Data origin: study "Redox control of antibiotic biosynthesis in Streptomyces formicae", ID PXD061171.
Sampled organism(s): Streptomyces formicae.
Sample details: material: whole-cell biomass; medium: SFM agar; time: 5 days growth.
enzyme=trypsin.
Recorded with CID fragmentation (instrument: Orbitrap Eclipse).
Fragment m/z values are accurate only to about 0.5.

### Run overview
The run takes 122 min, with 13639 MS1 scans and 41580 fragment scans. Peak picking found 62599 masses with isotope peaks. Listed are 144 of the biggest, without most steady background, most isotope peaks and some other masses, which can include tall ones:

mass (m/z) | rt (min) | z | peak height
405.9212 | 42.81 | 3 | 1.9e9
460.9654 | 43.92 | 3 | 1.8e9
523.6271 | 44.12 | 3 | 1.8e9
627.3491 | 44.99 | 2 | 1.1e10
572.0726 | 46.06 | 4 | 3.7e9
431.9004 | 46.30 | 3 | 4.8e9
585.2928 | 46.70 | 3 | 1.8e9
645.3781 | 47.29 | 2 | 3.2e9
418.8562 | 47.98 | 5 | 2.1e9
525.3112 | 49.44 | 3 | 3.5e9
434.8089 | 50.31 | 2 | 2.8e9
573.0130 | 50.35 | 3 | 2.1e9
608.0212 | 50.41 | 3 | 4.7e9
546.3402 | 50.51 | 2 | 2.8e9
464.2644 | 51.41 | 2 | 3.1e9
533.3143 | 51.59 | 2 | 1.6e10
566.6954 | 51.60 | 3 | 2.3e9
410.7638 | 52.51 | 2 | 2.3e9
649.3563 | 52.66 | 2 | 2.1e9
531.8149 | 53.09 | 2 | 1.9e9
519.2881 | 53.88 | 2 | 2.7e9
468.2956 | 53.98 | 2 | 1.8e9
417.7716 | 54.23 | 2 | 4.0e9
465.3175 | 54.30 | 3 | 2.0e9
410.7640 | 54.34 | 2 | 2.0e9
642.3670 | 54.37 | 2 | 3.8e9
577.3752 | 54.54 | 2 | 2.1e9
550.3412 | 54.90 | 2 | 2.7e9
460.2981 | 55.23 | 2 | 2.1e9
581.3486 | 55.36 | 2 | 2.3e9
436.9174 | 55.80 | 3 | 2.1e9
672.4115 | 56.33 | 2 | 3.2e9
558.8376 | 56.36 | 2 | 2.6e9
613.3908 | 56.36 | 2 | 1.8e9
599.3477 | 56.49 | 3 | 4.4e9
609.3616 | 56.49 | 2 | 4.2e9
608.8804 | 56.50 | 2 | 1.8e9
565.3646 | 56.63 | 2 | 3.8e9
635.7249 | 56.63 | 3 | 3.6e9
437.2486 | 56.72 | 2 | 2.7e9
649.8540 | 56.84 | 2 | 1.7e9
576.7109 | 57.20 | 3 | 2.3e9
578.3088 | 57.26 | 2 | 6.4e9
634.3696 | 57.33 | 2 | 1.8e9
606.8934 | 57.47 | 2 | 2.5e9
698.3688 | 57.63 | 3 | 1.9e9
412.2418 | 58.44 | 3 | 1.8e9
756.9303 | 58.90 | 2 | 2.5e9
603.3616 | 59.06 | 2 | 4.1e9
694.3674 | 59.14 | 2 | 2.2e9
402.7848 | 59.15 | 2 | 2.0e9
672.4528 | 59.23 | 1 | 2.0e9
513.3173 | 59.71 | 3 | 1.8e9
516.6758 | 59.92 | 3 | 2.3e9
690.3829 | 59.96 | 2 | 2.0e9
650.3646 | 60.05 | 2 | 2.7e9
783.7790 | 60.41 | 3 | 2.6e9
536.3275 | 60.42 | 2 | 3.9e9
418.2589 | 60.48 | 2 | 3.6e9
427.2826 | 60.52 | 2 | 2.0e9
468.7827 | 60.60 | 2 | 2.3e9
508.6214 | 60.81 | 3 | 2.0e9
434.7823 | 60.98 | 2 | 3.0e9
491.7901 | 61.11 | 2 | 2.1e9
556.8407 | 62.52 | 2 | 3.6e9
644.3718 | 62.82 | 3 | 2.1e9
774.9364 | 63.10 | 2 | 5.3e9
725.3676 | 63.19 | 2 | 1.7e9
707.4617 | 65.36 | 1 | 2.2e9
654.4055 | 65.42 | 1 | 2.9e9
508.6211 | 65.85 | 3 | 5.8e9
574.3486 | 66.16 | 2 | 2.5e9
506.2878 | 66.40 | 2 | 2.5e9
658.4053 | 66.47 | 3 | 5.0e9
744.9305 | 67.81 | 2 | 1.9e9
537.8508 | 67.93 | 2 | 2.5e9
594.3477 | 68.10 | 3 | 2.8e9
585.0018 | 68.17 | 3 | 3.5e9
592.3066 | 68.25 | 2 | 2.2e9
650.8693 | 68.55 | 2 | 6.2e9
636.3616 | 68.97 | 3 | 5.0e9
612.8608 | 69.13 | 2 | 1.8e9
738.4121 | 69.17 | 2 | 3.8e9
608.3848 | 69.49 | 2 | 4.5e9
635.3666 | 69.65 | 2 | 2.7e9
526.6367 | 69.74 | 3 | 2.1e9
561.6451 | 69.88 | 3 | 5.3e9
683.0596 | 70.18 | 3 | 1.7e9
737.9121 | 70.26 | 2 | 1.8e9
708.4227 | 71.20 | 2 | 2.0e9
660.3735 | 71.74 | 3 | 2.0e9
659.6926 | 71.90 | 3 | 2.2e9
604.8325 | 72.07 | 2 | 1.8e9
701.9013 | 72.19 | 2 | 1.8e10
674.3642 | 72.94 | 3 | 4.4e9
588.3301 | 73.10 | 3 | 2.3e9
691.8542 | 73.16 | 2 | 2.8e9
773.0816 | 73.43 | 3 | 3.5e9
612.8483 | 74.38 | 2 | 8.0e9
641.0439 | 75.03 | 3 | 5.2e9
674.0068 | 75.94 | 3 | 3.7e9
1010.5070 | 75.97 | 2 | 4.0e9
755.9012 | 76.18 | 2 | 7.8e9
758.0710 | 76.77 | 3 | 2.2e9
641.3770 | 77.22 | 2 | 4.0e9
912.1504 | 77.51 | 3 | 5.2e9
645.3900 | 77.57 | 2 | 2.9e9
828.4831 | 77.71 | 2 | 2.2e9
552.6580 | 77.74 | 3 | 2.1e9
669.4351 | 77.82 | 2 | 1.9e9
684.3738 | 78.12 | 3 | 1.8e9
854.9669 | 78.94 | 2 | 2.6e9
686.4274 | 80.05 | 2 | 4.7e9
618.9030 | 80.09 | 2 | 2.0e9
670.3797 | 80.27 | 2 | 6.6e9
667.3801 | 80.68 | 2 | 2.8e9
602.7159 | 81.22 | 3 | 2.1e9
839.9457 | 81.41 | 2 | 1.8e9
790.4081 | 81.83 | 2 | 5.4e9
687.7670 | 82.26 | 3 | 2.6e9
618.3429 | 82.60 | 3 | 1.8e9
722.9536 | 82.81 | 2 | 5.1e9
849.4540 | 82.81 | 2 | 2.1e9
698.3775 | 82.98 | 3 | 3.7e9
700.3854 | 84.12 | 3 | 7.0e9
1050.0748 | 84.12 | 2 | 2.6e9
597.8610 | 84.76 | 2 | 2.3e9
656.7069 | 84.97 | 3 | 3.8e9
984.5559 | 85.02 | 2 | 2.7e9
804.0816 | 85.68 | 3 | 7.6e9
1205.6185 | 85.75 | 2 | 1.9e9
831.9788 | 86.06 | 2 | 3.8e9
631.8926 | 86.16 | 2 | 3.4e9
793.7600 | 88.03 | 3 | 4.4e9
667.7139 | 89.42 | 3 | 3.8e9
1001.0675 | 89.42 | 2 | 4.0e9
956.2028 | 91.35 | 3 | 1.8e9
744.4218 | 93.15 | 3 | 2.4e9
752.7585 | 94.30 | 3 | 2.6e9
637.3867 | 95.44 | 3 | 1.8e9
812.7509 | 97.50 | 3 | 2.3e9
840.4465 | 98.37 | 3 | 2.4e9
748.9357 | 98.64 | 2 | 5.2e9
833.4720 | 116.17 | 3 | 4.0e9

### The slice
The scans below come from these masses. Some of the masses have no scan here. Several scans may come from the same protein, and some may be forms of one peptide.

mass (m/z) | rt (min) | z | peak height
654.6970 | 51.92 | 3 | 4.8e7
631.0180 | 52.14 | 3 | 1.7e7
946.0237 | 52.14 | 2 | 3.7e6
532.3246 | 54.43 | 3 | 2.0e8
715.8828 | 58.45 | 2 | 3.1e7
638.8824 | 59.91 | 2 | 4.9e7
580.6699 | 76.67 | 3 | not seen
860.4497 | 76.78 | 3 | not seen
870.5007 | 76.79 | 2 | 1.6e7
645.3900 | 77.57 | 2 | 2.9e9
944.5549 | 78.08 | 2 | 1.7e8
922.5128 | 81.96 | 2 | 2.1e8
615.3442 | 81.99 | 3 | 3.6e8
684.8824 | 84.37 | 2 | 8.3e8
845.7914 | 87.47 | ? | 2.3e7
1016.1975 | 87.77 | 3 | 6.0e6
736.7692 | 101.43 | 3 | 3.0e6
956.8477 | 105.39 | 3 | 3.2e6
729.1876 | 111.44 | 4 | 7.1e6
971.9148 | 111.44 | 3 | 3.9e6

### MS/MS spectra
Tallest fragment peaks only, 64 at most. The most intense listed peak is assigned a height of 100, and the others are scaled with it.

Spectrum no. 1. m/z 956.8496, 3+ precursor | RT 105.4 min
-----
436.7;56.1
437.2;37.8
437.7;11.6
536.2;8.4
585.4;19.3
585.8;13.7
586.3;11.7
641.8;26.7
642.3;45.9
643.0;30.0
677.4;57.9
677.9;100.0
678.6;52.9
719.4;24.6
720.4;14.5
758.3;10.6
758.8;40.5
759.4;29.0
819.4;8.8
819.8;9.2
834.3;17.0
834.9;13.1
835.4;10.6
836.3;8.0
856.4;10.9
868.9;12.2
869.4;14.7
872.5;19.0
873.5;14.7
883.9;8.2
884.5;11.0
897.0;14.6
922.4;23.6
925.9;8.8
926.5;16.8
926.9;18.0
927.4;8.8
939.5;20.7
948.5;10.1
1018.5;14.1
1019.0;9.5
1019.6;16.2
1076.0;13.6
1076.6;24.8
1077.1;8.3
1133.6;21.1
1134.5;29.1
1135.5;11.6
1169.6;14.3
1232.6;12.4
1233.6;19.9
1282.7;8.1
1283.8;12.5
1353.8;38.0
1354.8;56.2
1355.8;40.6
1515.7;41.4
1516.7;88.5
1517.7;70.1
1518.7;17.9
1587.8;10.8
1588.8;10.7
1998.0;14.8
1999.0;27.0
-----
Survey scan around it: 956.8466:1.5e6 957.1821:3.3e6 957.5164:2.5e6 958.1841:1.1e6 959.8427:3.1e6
Annotated peaks: 719.4 y6, 834.3 y7 +D, 1018.5 y9 +AL, 1133.6 y10 +D, 1232.6 y11 +V, 1515.7 y13 +PW, 758.8 y13^2+, 872.5 b6, 436.7 b6^2+, 536.2 b8^2+ +PT, 1169.6 b9 +V, 585.4 b9^2+, 1282.7 b10 +L, 642.3 b10^2+, 1353.8 b11 +A, 677.4 b11^2+, 819.4 b13^2+ +PW, 868.9 b14^2+ +V, 926.5 b15^2+ +D, 1076.0 b18^2+ +ALD, 720.4 y6 isotope
Likeliest peptide: [TMTpro]-RPGAADPTVLAPWVDALDWTSLGR
Certainty: fairly confident, 90%
Source protein: FtsK/SpoIIIE family protein, putative EssC component of Type VII secretion system (KY5_4642c, A0A291QD03)

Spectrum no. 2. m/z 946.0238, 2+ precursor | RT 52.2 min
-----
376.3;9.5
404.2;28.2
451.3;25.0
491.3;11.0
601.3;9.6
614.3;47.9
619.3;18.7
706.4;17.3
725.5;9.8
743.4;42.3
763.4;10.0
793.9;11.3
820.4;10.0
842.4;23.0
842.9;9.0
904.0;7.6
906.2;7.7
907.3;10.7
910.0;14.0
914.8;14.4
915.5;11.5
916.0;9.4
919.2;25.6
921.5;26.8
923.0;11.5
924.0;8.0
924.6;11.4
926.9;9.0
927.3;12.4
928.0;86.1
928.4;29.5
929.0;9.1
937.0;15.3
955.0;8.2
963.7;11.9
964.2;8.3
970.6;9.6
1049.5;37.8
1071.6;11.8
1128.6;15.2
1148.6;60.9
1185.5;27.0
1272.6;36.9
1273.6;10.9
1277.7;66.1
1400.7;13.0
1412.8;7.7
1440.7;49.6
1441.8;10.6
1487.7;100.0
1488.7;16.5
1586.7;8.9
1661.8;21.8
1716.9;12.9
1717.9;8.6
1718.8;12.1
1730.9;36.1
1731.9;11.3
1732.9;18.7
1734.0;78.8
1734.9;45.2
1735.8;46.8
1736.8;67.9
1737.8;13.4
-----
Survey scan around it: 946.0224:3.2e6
Annotated peaks: 451.3 y1 +K[TMTpro], 614.3 y2 +Y, 743.4 y3 +E, 842.4 y4 +V, 970.6 y5 +Q, 1071.6 y6 +T, 1128.6 y7 +G, 1185.5 y8 +G, 1272.6 y9 +S, 1400.7 y10 +Q, 1487.7 y11 +S, 404.2 b1 +[TMTpro]-V, 491.3 b2 +S, 619.3 b3 +Q, 706.4 b4 +S, 763.4 b5 +G, 820.4 b6 +G, 921.5 b7 +T, 1049.5 b8 +Q, 1148.6 b9 +V, 1277.7 b10 +E, 1440.7 b11 +Y, 725.5 y3-18, 601.3 b3-18, 376.3 a1, 1412.8 a11, 937.0 parent-18^2+, 1273.6 y9 isotope, 1441.8 b11 isotope, 1488.7 y11 isotope
Likeliest peptide: [TMTpro]-VSQSGGTQVEYK[TMTpro]
Certainty: confident, 99%
Source protein: Neprosin PEP catalytic domain-containing protein (KY5_7519, A0A291QLY1)

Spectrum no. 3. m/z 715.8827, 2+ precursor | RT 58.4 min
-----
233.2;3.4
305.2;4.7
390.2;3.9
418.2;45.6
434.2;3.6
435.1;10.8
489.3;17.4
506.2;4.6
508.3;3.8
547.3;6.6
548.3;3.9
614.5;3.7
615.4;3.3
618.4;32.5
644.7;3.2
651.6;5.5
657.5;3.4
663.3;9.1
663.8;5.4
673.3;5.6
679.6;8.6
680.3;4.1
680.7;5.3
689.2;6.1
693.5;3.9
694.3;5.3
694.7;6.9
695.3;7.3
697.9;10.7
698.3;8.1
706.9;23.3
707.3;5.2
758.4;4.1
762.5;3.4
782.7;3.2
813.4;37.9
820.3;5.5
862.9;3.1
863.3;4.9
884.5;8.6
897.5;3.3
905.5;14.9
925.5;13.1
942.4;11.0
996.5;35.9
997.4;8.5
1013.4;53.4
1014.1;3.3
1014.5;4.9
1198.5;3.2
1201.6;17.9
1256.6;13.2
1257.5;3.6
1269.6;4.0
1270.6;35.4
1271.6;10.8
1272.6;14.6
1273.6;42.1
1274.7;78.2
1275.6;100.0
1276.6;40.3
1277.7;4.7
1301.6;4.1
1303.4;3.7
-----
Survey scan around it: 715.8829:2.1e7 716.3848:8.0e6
Annotated peaks: 435.1 y3 +PYR, 506.2 y4 +A, 813.4 y7 +SGY, 942.4 y8 +E, 1013.4 y9 +A, 418.2 b1 +[TMTpro]-L, 489.3 b2 +A, 618.4 b3 +E, 762.5 b5 +SG, 925.5 b6 +Y, 996.5 b7 +A, 1256.6 b9 +PY, 390.2 a1, 897.5 a6, 706.9 parent-18^2+, 997.4 b7 isotope, 1257.5 b9 isotope
Likeliest peptide: [TMTpro]-LAESGYAPYR
Certainty: confident, 99%
Source protein: 4-alpha-glucanotransferase (KY5_2788c, A0A291Q8G0)

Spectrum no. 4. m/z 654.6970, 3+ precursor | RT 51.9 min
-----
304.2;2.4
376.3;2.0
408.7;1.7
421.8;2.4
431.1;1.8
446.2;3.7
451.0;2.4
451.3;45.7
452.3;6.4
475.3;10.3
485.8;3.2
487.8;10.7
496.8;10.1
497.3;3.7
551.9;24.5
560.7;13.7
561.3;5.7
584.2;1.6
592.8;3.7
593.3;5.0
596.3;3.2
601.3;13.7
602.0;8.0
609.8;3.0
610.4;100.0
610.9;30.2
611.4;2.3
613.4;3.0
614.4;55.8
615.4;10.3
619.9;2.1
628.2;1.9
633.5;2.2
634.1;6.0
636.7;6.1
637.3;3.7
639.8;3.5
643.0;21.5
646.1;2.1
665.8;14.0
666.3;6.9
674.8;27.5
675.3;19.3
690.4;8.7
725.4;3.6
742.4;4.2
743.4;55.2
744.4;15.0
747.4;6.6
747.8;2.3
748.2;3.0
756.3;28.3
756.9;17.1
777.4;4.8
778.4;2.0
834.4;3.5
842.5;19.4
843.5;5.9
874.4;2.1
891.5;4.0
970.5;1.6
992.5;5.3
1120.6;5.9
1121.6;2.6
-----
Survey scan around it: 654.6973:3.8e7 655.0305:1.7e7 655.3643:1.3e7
Relative to scan 2, the neutral mass is about 71.04 Da heavier. Shared peaks include that scan's y1, y2, y3, y4 and y5. Shifted by that mass: that scan's b1 to 475.3 (b2 here), b3 to 690.4 (b4 here), b4 to 777.4 (b5 here), b5 to 834.4 (b6 here), b6 to 891.5 (b7 here).
Annotated peaks: 451.3 y1 +K[TMTpro], 614.4 y2 +Y, 743.4 y3 +E, 842.5 y4 +V, 421.8 y4^2+, 970.5 y5 +Q, 485.8 y5^2+, 593.3 y8^2+ +GGT, 376.3 b1 +[TMTpro]-A, 475.3 b2 +V, 690.4 b4 +SQ, 777.4 b5 +S, 834.4 b6 +G, 891.5 b7 +G, 446.2 b7^2+, 992.5 b8 +T, 496.8 b8^2+, 1120.6 b9 +Q, 560.7 b9^2+, 610.4 b10^2+ +V, 674.8 b11^2+ +E, 756.3 b12^2+ +Y, 725.4 y3-18, 874.4 b7-17, 487.8 b8-18^2+, 551.9 b9-18^2+, 601.3 b10-18^2+, 665.8 b11-18^2+, 747.4 b12-18^2+, 452.3 y1 isotope, 615.4 y2 isotope, 778.4 b5 isotope, 843.5 y4 isotope, 1121.6 b9 isotope
Likeliest peptide: [TMTpro]-AVSQSGGTQVEYK[TMTpro]
Certainty: confident, 99%
Source protein: Neprosin PEP catalytic domain-containing protein (KY5_7519, A0A291QLY1)

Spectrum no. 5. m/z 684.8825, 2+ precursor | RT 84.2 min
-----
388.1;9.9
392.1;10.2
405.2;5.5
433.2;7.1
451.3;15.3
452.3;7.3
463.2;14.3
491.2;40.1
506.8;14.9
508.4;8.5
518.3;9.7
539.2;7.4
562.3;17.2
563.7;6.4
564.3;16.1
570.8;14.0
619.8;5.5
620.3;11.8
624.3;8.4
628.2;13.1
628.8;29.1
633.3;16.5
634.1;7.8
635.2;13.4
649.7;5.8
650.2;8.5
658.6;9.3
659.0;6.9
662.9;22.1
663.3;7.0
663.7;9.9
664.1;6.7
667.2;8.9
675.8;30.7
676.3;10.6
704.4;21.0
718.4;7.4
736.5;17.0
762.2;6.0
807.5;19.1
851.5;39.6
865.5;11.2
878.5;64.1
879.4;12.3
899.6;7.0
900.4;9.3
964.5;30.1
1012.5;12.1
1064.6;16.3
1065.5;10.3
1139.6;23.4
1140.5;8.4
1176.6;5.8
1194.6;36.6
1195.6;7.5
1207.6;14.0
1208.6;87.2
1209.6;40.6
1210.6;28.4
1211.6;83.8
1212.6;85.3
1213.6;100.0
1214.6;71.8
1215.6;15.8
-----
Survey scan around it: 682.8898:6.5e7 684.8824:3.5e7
Annotated peaks: 405.2 y3 +TER, 518.3 y4 +I, 736.5 y6 +AF, 807.5 y7 +A, 878.5 y8 +A, 491.2 b1 +[TMTpro]-W, 562.3 b2 +A, 633.3 b3 +A, 704.4 b4 +A, 851.5 b5 +F, 964.5 b6 +I, 1194.6 b8 +TE, 718.4 y6-18, 1176.6 b8-18, 463.2 a1, 675.8 parent-18^2+, 879.4 y8 isotope, 1195.6 b8 isotope
Likeliest peptide: [TMTpro]-WAAAFITER
Certainty: confident, 99%
Source protein: Mycothiol-dependent maleylpyruvate isomerase metal-binding domain-containing protein (KY5_0860, A0A291Q2Y7)

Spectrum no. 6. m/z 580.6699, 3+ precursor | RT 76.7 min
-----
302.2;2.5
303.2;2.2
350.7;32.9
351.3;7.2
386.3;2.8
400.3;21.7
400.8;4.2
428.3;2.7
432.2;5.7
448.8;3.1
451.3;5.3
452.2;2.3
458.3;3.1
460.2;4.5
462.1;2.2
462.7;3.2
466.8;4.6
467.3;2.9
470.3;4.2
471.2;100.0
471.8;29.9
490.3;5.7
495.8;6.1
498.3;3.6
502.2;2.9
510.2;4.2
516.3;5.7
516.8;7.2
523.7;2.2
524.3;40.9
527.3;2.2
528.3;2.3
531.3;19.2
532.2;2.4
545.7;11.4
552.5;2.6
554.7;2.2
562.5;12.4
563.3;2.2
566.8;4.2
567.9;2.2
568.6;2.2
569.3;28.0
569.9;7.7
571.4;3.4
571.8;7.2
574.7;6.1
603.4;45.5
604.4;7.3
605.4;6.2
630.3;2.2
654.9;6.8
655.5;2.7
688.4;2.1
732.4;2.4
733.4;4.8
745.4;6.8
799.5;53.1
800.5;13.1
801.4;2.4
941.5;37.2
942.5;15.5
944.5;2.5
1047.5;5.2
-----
Annotated peaks: 432.2 y3 +EQR, 531.3 y4 +V, 630.3 y5 +V, 745.4 y6 +D, 941.5 y8 +PV, 471.2 y8^2+, 569.3 y10^2+ +PV, 490.3 b3 +[TMTpro]-GGA, 603.4 b4 +L, 350.7 b5^2+ +P, 799.5 b6 +V, 400.3 b6^2+, 448.8 b7^2+ +P, 498.3 b8^2+ +V, 654.9 b11^2+ +DVV, 532.2 y4 isotope, 604.4 b4 isotope, 800.5 b6 isotope, 942.5 y8 isotope
Likeliest peptide: [TMTpro]-GGALPVPVDVVEQR
Certainty: confident, 99%
Source protein: Multifunctional fusion protein (secF, A0A291Q185)

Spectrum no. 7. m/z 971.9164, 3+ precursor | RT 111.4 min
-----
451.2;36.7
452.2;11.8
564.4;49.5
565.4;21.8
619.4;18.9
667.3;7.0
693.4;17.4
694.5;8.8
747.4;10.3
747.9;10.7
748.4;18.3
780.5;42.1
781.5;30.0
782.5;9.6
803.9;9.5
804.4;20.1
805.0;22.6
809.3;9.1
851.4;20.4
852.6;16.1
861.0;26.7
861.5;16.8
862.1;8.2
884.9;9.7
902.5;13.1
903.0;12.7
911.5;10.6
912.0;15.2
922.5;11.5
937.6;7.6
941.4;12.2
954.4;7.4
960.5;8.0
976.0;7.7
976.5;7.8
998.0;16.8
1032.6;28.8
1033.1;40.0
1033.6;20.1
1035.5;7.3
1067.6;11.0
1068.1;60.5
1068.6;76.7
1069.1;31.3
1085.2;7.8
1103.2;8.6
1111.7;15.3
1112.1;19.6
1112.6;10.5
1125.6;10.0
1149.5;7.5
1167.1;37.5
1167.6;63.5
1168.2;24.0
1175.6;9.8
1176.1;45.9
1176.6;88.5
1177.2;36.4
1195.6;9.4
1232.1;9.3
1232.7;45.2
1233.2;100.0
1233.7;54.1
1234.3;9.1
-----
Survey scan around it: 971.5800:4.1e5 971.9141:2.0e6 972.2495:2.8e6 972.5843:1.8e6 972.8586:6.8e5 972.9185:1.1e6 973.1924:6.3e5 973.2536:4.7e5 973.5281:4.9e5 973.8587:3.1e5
Annotated peaks: 451.2 y1 +K[TMTpro], 564.4 y2 +L, 693.4 y3 +E, 780.5 y4 +S, 851.4 y5 +A, 747.9 b9^2+, 804.4 b10^2+ +L, 861.0 b11^2+ +L, 911.5 b12^2+ +T, 976.0 b13^2+ +E, 1032.6 b14^2+ +L, 1068.1 b15^2+ +A, 1176.1 b17^2+ +SE, 1232.7 b18^2+ +L, 452.2 y1 isotope, 565.4 y2 isotope, 694.5 y3 isotope
Likeliest peptide: [TMTpro]-DK[TMTpro]DGITAALLLTELASELK[TMTpro]
Certainty: confident, 99%
Source protein: Phosphomannomutase (KY5_5049c, A0A291QEX6)

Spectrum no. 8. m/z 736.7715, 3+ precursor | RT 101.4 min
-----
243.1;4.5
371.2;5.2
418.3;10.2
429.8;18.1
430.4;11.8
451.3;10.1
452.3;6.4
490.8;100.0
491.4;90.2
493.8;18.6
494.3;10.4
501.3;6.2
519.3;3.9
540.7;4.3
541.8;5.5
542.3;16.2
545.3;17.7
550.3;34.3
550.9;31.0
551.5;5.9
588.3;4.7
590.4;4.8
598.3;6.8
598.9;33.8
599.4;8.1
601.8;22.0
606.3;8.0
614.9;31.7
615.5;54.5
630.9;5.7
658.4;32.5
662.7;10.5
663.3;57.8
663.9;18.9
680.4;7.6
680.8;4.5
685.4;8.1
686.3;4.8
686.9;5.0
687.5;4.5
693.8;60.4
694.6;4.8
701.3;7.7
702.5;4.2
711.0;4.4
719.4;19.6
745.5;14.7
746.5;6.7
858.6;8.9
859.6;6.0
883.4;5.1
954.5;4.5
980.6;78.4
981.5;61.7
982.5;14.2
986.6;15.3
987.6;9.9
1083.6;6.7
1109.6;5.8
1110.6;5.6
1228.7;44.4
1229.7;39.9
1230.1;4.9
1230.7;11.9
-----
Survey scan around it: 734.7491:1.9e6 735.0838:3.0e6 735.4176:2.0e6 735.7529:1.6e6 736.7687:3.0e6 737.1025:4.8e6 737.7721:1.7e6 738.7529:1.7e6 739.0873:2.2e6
Annotated peaks: 588.3 y6, 685.4 y7 +P, 883.4 y9 +PT, 980.6 y10 +P, 490.8 y10^2+, 1109.6 y11 +E, 418.3 b1 +[TMTpro]-L, 745.5 b4 +LDV, 858.6 b5 +L, 429.8 b5^2+, 986.6 b6 +Q, 493.8 b6^2+, 1228.7 b8 +LE, 663.3 b9^2+ +P, 686.3 y7 isotope, 746.5 b4 isotope, 859.6 b5 isotope, 981.5 y10 isotope, 987.6 b6 isotope, 1229.7 b8 isotope
Likeliest peptide: [TMTpro]-LLDVLQLEPPTPGAITAR
Certainty: confident, 99%
Source protein: FtsK/SpoIIIE family protein, putative EssC component of Type VII secretion system (KY5_4642c, A0A291QD03)

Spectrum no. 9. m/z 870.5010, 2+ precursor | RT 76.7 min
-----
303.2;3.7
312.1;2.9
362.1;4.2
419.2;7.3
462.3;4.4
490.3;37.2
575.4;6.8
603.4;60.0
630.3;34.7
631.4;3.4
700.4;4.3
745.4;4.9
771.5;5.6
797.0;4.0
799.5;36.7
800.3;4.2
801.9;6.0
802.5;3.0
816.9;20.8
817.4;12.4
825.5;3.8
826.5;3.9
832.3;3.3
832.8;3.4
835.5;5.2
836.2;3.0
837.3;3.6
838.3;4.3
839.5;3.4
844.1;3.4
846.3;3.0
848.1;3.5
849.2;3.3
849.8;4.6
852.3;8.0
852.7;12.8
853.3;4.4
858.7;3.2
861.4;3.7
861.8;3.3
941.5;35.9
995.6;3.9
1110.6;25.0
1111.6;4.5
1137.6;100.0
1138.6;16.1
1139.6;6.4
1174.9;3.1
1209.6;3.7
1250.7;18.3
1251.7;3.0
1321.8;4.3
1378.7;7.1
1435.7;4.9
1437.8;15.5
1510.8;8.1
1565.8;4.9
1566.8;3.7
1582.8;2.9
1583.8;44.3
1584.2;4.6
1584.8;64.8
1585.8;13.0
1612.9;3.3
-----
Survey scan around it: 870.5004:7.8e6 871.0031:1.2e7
The same neutral mass as scan 6, in a different charge state and at about the same time. Recurring here: that scan's b3, b4, b6, y5, y6 and y8.
Annotated peaks: 303.2 y2 +QR, 630.3 y5 +VVE, 745.4 y6 +D, 941.5 y8 +PV, 1137.6 y10 +PV, 1250.7 y11 +L, 1321.8 y12 +A, 1378.7 y13 +G, 362.1 b1 +[TMTpro]-G, 419.2 b2 +G, 490.3 b3 +A, 603.4 b4 +L, 700.4 b5 +P, 799.5 b6 +V, 995.6 b8 +PV, 1110.6 b9 +D, 1209.6 b10 +V, 1437.8 b12 +VE, 1565.8 b13 +Q, 826.5 y7-18, 462.3 a3, 575.4 a4, 771.5 a6, 631.4 y5 isotope, 800.3 b6 isotope, 1111.6 b9 isotope, 1138.6 y10 isotope, 1251.7 y11 isotope, 1566.8 b13 isotope
Likeliest peptide: [TMTpro]-GGALPVPVDVVEQR
Certainty: confident, 99%
Source protein: Multifunctional fusion protein (secF, A0A291Q185)

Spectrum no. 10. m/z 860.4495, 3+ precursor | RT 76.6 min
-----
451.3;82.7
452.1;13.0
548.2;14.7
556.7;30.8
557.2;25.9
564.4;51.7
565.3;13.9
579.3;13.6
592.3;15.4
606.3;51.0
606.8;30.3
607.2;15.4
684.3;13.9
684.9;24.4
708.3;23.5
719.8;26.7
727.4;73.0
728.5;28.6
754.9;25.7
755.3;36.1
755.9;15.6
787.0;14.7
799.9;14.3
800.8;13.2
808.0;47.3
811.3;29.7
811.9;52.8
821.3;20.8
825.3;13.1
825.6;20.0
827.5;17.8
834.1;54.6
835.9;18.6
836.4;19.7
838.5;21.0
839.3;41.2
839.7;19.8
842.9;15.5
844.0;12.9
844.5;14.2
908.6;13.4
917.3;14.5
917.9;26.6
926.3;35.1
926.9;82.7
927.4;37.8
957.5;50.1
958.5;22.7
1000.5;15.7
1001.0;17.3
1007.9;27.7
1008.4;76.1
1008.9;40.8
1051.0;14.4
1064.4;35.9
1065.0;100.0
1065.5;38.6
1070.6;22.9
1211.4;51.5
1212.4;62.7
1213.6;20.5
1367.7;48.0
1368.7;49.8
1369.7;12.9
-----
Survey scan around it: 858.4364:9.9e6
Annotated peaks: 451.3 y1 +K[TMTpro], 564.4 y2 +I, 727.4 y3 +Y, 957.5 y5 +TE, 1070.6 y6 +L, 1367.7 y9 +PEA, 684.9 y9^2+, 556.7 b7^2+, 1211.4 b8 +V, 606.3 b8^2+, 755.3 b11^2+ +PEA, 811.9 b12^2+ +L, 926.9 b14^2+ +TE, 1008.4 b15^2+ +Y, 1065.0 b16^2+ +I, 838.5 y4-18, 452.1 y1 isotope, 565.3 y2 isotope, 728.5 y3 isotope, 958.5 y5 isotope, 1368.7 y9 isotope
Likeliest peptide: [TMTpro]-YGEHSSM[Oxidation]VPEALTEYIK[TMTpro] via the M+1 peak
Certainty: fairly confident, 85%
Alternatives: another sequence or form [doubtful, 15%]
Source protein: N5,N10-methylenetetrahydromethanopterin reductase-related protein (KY5_6757, A0A291QK15)

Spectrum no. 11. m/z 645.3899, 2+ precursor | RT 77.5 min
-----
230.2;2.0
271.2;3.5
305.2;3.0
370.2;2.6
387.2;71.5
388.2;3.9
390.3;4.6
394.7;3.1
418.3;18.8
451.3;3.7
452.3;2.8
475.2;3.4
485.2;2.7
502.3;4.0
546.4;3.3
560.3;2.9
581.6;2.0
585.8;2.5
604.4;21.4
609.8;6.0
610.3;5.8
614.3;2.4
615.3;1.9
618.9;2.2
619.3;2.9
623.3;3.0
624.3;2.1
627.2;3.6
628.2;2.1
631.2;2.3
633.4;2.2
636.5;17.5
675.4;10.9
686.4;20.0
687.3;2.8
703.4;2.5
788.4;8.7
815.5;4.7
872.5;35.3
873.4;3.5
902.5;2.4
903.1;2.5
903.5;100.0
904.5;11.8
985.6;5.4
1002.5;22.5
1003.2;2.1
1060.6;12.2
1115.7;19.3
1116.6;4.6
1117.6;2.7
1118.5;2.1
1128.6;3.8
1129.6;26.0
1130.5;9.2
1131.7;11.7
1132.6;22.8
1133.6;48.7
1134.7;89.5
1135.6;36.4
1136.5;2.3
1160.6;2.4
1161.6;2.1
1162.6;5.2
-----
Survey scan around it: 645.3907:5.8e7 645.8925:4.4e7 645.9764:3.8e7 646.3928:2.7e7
Annotated peaks: 387.2 y3 +VIR, 502.3 y4 +D, 686.4 y6 +AI, 815.5 y7 +E, 872.5 y8 +G, 418.3 b1 +[TMTpro]-L, 475.2 b2 +G, 604.4 b3 +E, 675.4 b4 +A, 788.4 b5 +I, 903.5 b6 +D, 1002.5 b7 +V, 1115.7 b8 +I, 271.2 y2-17, 370.2 y3-17, 485.2 y4-17, 390.3 a1, 636.5 parent-18^2+, 388.2 y3 isotope, 687.3 y6 isotope, 873.4 y8 isotope, 904.5 b6 isotope, 1116.6 b8 isotope
Likeliest peptide: [TMTpro]-LGEAIDVIR
Certainty: confident, 99%
Source protein: N5,N10-methylenetetrahydromethanopterin reductase-related protein (KY5_6757, A0A291QK15)

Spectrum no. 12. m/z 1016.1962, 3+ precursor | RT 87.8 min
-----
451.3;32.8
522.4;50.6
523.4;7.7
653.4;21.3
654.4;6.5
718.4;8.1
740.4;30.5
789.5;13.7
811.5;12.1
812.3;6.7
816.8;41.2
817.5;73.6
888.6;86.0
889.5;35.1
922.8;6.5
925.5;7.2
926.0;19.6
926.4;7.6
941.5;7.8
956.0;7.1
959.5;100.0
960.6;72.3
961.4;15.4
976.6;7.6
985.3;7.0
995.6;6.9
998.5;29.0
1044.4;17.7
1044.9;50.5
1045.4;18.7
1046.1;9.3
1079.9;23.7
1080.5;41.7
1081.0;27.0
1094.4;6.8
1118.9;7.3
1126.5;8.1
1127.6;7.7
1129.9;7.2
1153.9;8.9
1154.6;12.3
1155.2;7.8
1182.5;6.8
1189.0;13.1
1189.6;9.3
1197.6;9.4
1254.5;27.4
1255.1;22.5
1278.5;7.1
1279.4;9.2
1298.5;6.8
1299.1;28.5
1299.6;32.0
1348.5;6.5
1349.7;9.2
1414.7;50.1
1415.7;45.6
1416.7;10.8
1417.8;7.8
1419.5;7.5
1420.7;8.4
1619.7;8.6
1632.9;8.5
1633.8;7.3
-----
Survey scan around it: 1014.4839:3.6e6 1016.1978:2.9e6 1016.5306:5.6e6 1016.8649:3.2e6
Annotated peaks: 451.3 y1 +K[TMTpro], 522.4 y2 +A, 653.4 y3 +M, 740.4 y4 +S, 811.5 y5 +A, 1126.5 y8 +DAE, 1197.6 y9 +A, 1632.9 y13, 816.8 y13^2+, 1044.4 y17^2+, 1080.5 y18^2+ +A, 1129.9 y19^2+ +V, 1278.5 y23^2+, 718.4 b4, 789.5 b5 +A, 888.6 b6 +V, 959.5 b7 +A, 1299.6 b10 +PDQ, 1414.7 b11 +D, 926.0 b15^2+, 1153.9 b20^2+, 1299.1 b23^2+ +SMA, 1420.7 y11-18, 941.5 b7-18, 523.4 y2 isotope, 654.4 y3 isotope, 812.3 y5 isotope, 889.5 b6 isotope, 960.6 b7 isotope, 1415.7 b11 isotope, 1633.8 y13 isotope
Likeliest peptide: [TMTpro]-WGGLAVAPDQDPPQLADAEASMAK[TMTpro]
Certainty: confident, 99%
Source protein: Neprosin PEP catalytic domain-containing protein (KY5_7519, A0A291QLY1)

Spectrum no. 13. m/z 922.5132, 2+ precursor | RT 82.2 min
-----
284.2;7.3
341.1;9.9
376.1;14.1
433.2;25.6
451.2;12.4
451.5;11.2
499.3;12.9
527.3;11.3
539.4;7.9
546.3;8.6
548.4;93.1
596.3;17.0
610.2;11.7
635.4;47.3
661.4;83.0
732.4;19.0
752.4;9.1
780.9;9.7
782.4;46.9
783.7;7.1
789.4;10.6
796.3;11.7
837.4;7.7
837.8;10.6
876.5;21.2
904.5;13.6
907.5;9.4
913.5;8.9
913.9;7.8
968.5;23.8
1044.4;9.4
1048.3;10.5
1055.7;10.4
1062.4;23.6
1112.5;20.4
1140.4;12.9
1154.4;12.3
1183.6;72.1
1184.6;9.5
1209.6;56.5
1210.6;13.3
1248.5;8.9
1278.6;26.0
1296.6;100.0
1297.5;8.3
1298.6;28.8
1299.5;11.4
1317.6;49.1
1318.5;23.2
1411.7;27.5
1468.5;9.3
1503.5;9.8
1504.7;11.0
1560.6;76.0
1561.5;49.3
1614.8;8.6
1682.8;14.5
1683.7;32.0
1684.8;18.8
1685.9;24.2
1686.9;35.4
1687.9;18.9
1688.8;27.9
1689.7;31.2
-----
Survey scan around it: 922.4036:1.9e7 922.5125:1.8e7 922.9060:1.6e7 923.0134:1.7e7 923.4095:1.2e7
Annotated peaks: 451.2 y1 +K[TMTpro], 548.4 y2 +P, 635.4 y3 +S, 782.4 y4 +F, 968.5 y5 +W, 1055.7 y6 +S, 1112.5 y7 +G, 1183.6 y8 +A, 1298.6 y9 +D, 1411.7 y10 +L, 433.2 b1 +[TMTpro]-Q, 546.3 b2 +L, 661.4 b3 +D, 732.4 b4 +A, 789.4 b5 +G, 876.5 b6 +S, 1062.4 b7 +W, 1209.6 b8 +F, 1296.6 b9 +S, 1278.6 b9-18, 913.5 parent-18^2+, 1184.6 y8 isotope, 1210.6 b8 isotope, 1297.5 b9 isotope, 1299.5 y9 isotope
Likeliest peptide: [TMTpro]-QLDAGSWFSPK[TMTpro]
Certainty: confident, 99%
Source protein: Glycerophosphoryl diester phosphodiesterase (KY5_1899, A0A291Q610)

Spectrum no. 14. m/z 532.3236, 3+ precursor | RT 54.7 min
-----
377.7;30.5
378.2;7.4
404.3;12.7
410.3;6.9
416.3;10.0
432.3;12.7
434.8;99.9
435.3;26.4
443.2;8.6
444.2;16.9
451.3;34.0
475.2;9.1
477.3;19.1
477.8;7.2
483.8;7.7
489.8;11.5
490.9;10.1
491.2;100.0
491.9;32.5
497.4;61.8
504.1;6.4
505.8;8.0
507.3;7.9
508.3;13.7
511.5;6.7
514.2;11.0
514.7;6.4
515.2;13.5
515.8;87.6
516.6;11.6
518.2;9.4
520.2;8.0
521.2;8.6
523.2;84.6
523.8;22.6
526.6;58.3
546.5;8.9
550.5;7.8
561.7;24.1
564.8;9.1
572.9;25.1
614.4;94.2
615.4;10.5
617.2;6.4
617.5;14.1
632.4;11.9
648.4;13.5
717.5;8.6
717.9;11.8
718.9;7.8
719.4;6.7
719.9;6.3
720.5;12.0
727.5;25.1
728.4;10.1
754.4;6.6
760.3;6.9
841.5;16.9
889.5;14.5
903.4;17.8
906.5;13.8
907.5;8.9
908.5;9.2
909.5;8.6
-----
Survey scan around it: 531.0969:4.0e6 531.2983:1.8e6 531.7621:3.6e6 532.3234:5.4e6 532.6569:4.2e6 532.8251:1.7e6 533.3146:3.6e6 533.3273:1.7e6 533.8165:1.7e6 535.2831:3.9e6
Annotated peaks: 451.3 y1 +K[TMTpro], 614.4 y2 +Y, 727.5 y3 +I, 841.5 y4 +N, 489.8 y5^2+ +H, 754.4 b5, 377.7 b5^2+, 434.8 b6^2+ +N, 491.2 b7^2+ +I, 572.9 b8^2+ +Y, 617.5 y8^2+ or b4, 526.6 parent-18^3+, 615.4 y2 isotope, 728.4 y3 isotope
Likeliest peptide: [TMTpro]-GAIAHNIYK[TMTpro]
Certainty: confident, 98%
Source protein: Putative solute binding transport lipoprotein (KY5_1078c, A0A291Q3M4)

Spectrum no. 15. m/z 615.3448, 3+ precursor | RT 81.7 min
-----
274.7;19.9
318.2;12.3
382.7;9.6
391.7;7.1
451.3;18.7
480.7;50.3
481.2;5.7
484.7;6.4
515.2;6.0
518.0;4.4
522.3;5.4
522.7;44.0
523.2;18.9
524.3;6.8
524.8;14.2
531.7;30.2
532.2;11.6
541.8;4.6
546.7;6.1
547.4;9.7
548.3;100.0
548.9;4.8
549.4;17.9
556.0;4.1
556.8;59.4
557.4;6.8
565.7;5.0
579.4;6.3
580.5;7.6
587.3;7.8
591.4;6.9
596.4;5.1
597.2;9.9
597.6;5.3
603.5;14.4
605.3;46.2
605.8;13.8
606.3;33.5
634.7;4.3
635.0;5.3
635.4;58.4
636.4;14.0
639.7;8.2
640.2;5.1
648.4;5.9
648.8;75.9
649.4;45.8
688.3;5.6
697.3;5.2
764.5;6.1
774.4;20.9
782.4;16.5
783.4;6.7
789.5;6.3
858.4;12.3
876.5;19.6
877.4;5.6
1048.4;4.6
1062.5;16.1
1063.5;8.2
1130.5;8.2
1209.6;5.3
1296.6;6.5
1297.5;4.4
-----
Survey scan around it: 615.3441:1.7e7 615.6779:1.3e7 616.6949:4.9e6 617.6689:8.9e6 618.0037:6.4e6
The same neutral mass as scan 13, in a different charge state and at about the same time. Recurring here: that scan's b6, b7, b8, b9, y1, y2, y3 and y4.
Annotated peaks: 451.3 y1 +K[TMTpro], 548.3 y2 +P, 274.7 y2^2+, 635.4 y3 +S, 318.2 y3^2+, 782.4 y4 +F, 391.7 y4^2+, 484.7 y5^2+ +W, 556.8 y7^2+ +GS, 789.5 b5, 876.5 b6 +S, 1062.5 b7 +W, 531.7 b7^2+, 1209.6 b8 +F, 605.3 b8^2+, 1296.6 b9 +S, 648.8 b9^2+, 858.4 b6-18, 522.7 b7-18^2+, 596.4 b8-18^2+, 639.7 b9-18^2+, 688.3 b10-18^2+, 636.4 y3 isotope, 783.4 y4 isotope, 877.4 b6 isotope, 1063.5 b7 isotope, 1297.5 b9 isotope
Likeliest peptide: [TMTpro]-QLDAGSWFSPK[TMTpro]
Certainty: confident, 99%
Source protein: Glycerophosphoryl diester phosphodiesterase (KY5_1899, A0A291Q610)

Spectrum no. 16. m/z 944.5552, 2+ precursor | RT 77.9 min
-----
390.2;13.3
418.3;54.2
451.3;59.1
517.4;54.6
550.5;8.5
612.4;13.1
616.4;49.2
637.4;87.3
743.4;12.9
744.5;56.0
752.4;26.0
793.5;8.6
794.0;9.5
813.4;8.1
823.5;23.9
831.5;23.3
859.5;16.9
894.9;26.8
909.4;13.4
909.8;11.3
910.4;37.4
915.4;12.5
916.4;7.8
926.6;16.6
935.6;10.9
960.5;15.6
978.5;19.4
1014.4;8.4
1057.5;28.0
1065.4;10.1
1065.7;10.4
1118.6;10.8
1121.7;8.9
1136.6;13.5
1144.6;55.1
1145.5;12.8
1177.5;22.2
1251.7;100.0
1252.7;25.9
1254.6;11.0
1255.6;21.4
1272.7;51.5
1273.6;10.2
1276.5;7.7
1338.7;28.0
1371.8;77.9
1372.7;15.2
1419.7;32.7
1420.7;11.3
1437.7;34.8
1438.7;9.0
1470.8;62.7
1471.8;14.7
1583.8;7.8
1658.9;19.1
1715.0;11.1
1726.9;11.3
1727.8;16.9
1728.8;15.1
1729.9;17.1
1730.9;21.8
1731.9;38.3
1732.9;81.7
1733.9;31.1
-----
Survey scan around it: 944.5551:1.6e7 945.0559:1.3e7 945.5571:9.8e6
Annotated peaks: 451.3 y1 +K[TMTpro], 550.5 y2 +V, 637.4 y3 +S, 752.4 y4 +D, 823.5 y5 +A, 910.4 y6 +S, 1057.5 y7 +F, 1144.6 y8 +S, 1272.7 y9 +Q, 1371.8 y10 +V, 1470.8 y11 +V, 418.3 b1 +[TMTpro]-L, 517.4 b2 +V, 616.4 b3 +V, 744.5 b4 +Q, 831.5 b5 +S, 978.5 b6 +F, 1065.7 b7 +S, 1136.6 b8 +A, 1251.7 b9 +D, 1338.7 b10 +S, 1437.7 b11 +V, 1254.6 y9-18, 1255.6 y9-17, 813.4 b5-18, 960.5 b6-18, 1118.6 b8-18, 1419.7 b11-18, 390.2 a1, 935.6 parent-18^2+, 1145.5 y8 isotope, 1252.7 b9 isotope, 1273.6 y9 isotope, 1372.7 y10 isotope, 1438.7 b11 isotope, 1471.8 y11 isotope
Likeliest peptide: [TMTpro]-LVVQSFSADSVK[TMTpro]
Certainty: confident, 99%
Source protein: Glycerophosphoryl diester phosphodiesterase (KY5_1899, A0A291Q610)

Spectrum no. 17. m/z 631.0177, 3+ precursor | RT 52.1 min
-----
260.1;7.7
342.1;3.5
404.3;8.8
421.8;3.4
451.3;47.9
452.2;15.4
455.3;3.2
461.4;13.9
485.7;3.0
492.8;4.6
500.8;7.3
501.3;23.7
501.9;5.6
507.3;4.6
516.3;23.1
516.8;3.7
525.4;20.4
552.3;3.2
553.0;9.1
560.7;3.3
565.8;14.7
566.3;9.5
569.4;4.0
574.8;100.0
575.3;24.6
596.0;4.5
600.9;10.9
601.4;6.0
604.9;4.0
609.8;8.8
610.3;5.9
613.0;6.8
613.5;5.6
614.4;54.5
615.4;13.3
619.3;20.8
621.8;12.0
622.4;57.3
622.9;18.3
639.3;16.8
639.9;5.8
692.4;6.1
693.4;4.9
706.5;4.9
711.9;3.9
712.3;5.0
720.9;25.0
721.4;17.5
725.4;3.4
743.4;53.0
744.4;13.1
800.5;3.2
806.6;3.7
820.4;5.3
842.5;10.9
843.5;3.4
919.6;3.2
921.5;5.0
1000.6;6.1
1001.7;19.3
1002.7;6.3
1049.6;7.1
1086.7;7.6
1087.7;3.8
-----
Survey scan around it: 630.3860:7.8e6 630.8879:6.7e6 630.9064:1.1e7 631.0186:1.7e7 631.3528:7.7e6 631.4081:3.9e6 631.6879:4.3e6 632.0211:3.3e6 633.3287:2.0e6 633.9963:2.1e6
The same neutral mass as scan 2, in a different charge state and at about the same time. Shared peaks include that scan's b4, b6, b7, b8, y1, y2, y3 and y4.
Annotated peaks: 451.3 y1 +K[TMTpro], 614.4 y2 +Y, 743.4 y3 +E, 842.5 y4 +V, 421.8 y4^2+, 404.3 b1 +[TMTpro]-V, 619.3 b3 +SQ, 706.5 b4 +S, 820.4 b6 +GG, 921.5 b7 +T, 461.4 b7^2+, 1049.6 b8 +Q, 525.4 b8^2+, 574.8 b9^2+ +V, 639.3 b10^2+ +E, 720.9 b11^2+ +Y, 725.4 y3-18, 601.4 b3-18, 516.3 b8-18^2+, 565.8 b9-18^2+, 711.9 b11-18^2+, 452.2 y1 isotope, 615.4 y2 isotope, 843.5 y4 isotope
Likeliest peptide: [TMTpro]-VSQSGGTQVEYK[TMTpro]
Certainty: confident, 99%
Source protein: Neprosin PEP catalytic domain-containing protein (KY5_7519, A0A291QLY1)

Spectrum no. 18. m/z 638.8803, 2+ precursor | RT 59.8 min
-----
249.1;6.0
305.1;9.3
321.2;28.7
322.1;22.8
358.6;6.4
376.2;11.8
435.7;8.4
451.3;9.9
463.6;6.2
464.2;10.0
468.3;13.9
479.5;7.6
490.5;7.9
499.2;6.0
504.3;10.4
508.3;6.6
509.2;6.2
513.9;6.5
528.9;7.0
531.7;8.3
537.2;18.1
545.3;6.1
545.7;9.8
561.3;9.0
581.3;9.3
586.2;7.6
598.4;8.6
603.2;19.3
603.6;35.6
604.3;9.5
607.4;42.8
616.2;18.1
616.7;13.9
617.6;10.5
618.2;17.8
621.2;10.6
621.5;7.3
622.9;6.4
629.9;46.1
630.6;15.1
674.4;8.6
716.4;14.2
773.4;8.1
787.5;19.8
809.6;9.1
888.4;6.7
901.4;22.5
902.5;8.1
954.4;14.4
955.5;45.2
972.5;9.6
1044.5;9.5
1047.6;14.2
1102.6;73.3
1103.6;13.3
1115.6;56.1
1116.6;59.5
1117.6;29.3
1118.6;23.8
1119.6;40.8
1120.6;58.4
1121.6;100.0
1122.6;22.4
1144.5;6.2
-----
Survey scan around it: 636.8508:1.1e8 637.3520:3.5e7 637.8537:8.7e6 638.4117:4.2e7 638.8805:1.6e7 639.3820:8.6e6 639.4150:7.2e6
Annotated peaks: 561.3 y5, 674.4 y6 +L, 773.4 y7 +V, 901.4 y8 +Q, 451.3 y8^2+, 376.2 b1 +[TMTpro]-A, 504.3 b2 +Q, 603.2 b3 +V, 716.4 b4 +L, 787.5 b5 +A, 888.4 b6 +T, 1102.6 b8 +VD, 586.2 b3-17, 629.9 parent-18^2+, 902.5 y8 isotope, 1103.6 b8 isotope
Likeliest peptide: [TMTpro]-AQVLATVDR
Certainty: confident, 99%
Source protein: Putative exported protease (KY5_5132c, A0A291QEB6)

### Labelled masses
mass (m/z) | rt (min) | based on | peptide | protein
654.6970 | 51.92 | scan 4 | [TMTpro]-AVSQSGGTQVEYK[TMTpro] | Neprosin PEP catalytic domain-containing protein (A0A291QLY1)
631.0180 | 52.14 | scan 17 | [TMTpro]-VSQSGGTQVEYK[TMTpro] | Neprosin PEP catalytic domain-containing protein (A0A291QLY1)
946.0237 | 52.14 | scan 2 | [TMTpro]-VSQSGGTQVEYK[TMTpro] | Neprosin PEP catalytic domain-containing protein (A0A291QLY1)
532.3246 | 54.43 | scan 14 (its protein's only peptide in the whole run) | [TMTpro]-GAIAHNIYK[TMTpro] | Putative solute binding transport lipoprotein (A0A291Q3M4) (rests on one peptide)
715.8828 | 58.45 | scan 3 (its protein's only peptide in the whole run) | [TMTpro]-LAESGYAPYR | 4-alpha-glucanotransferase (A0A291Q8G0) (rests on one peptide)
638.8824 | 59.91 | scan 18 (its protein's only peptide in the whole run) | [TMTpro]-AQVLATVDR | Putative exported protease (A0A291QEB6) (rests on one peptide)
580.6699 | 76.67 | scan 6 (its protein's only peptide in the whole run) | [TMTpro]-GGALPVPVDVVEQR | secF (rests on one peptide)
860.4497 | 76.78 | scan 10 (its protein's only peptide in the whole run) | [TMTpro]-YGEHSSM[Oxidation]VPEALTEYIK[TMTpro] via the M+1 peak | N5,N10-methylenetetrahydromethanopterin reductase-related protein (A0A291QK15) (rests on one peptide)
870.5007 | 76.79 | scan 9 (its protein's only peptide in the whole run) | [TMTpro]-GGALPVPVDVVEQR | secF (rests on one peptide)
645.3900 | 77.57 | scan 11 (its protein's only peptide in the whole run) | [TMTpro]-LGEAIDVIR | N5,N10-methylenetetrahydromethanopterin reductase-related protein (A0A291QK15) (rests on one peptide)
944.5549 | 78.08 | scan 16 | [TMTpro]-LVVQSFSADSVK[TMTpro] | Glycerophosphoryl diester phosphodiesterase (A0A291Q610)
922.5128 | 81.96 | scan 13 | [TMTpro]-QLDAGSWFSPK[TMTpro] | Glycerophosphoryl diester phosphodiesterase (A0A291Q610)
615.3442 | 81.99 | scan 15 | [TMTpro]-QLDAGSWFSPK[TMTpro] | Glycerophosphoryl diester phosphodiesterase (A0A291Q610)
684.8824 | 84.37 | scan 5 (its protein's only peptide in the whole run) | [TMTpro]-WAAAFITER | Mycothiol-dependent maleylpyruvate isomerase metal-binding domain-containing protein (A0A291Q2Y7) (rests on one peptide)
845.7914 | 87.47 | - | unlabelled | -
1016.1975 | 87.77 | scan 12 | [TMTpro]-WGGLAVAPDQDPPQLADAEASMAK[TMTpro] | Neprosin PEP catalytic domain-containing protein (A0A291QLY1)
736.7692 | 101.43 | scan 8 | [TMTpro]-LLDVLQLEPPTPGAITAR | FtsK/SpoIIIE family protein, putative EssC component of Type VII secretion system (A0A291QD03)
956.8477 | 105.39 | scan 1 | [TMTpro]-RPGAADPTVLAPWVDALDWTSLGR | FtsK/SpoIIIE family protein, putative EssC component of Type VII secretion system (A0A291QD03)
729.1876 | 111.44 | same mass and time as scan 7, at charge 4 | [TMTpro]-DK[TMTpro]DGITAALLLTELASELK[TMTpro] | Phosphomannomutase (A0A291QEX6)
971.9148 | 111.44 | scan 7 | [TMTpro]-DK[TMTpro]DGITAALLLTELASELK[TMTpro] | Phosphomannomutase (A0A291QEX6)

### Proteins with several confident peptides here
- Scans 1 and 8: 2 peptides of FtsK/SpoIIIE family protein, putative EssC component of Type VII secretion system (KY5_4642c, A0A291QD03). These scans cover residues 715-732 and 981-1004 of its 1578 residues.
- Scans 2, 4, 12 and 17: 3 peptides of Neprosin PEP catalytic domain-containing protein (KY5_7519, A0A291QLY1). These scans cover residues 81-104 and 279-291 of its 416 residues.
- Scans 10 and 11: 2 peptides of N5,N10-methylenetetrahydromethanopterin reductase-related protein (KY5_6757, A0A291QK15). These scans cover residues 113-121 and 238-254 of its 332 residues.
- Scans 13, 15 and 16: 2 peptides of Glycerophosphoryl diester phosphodiesterase (KY5_1899, A0A291Q610). These scans cover residues 121-131 and 190-201 of its 298 residues.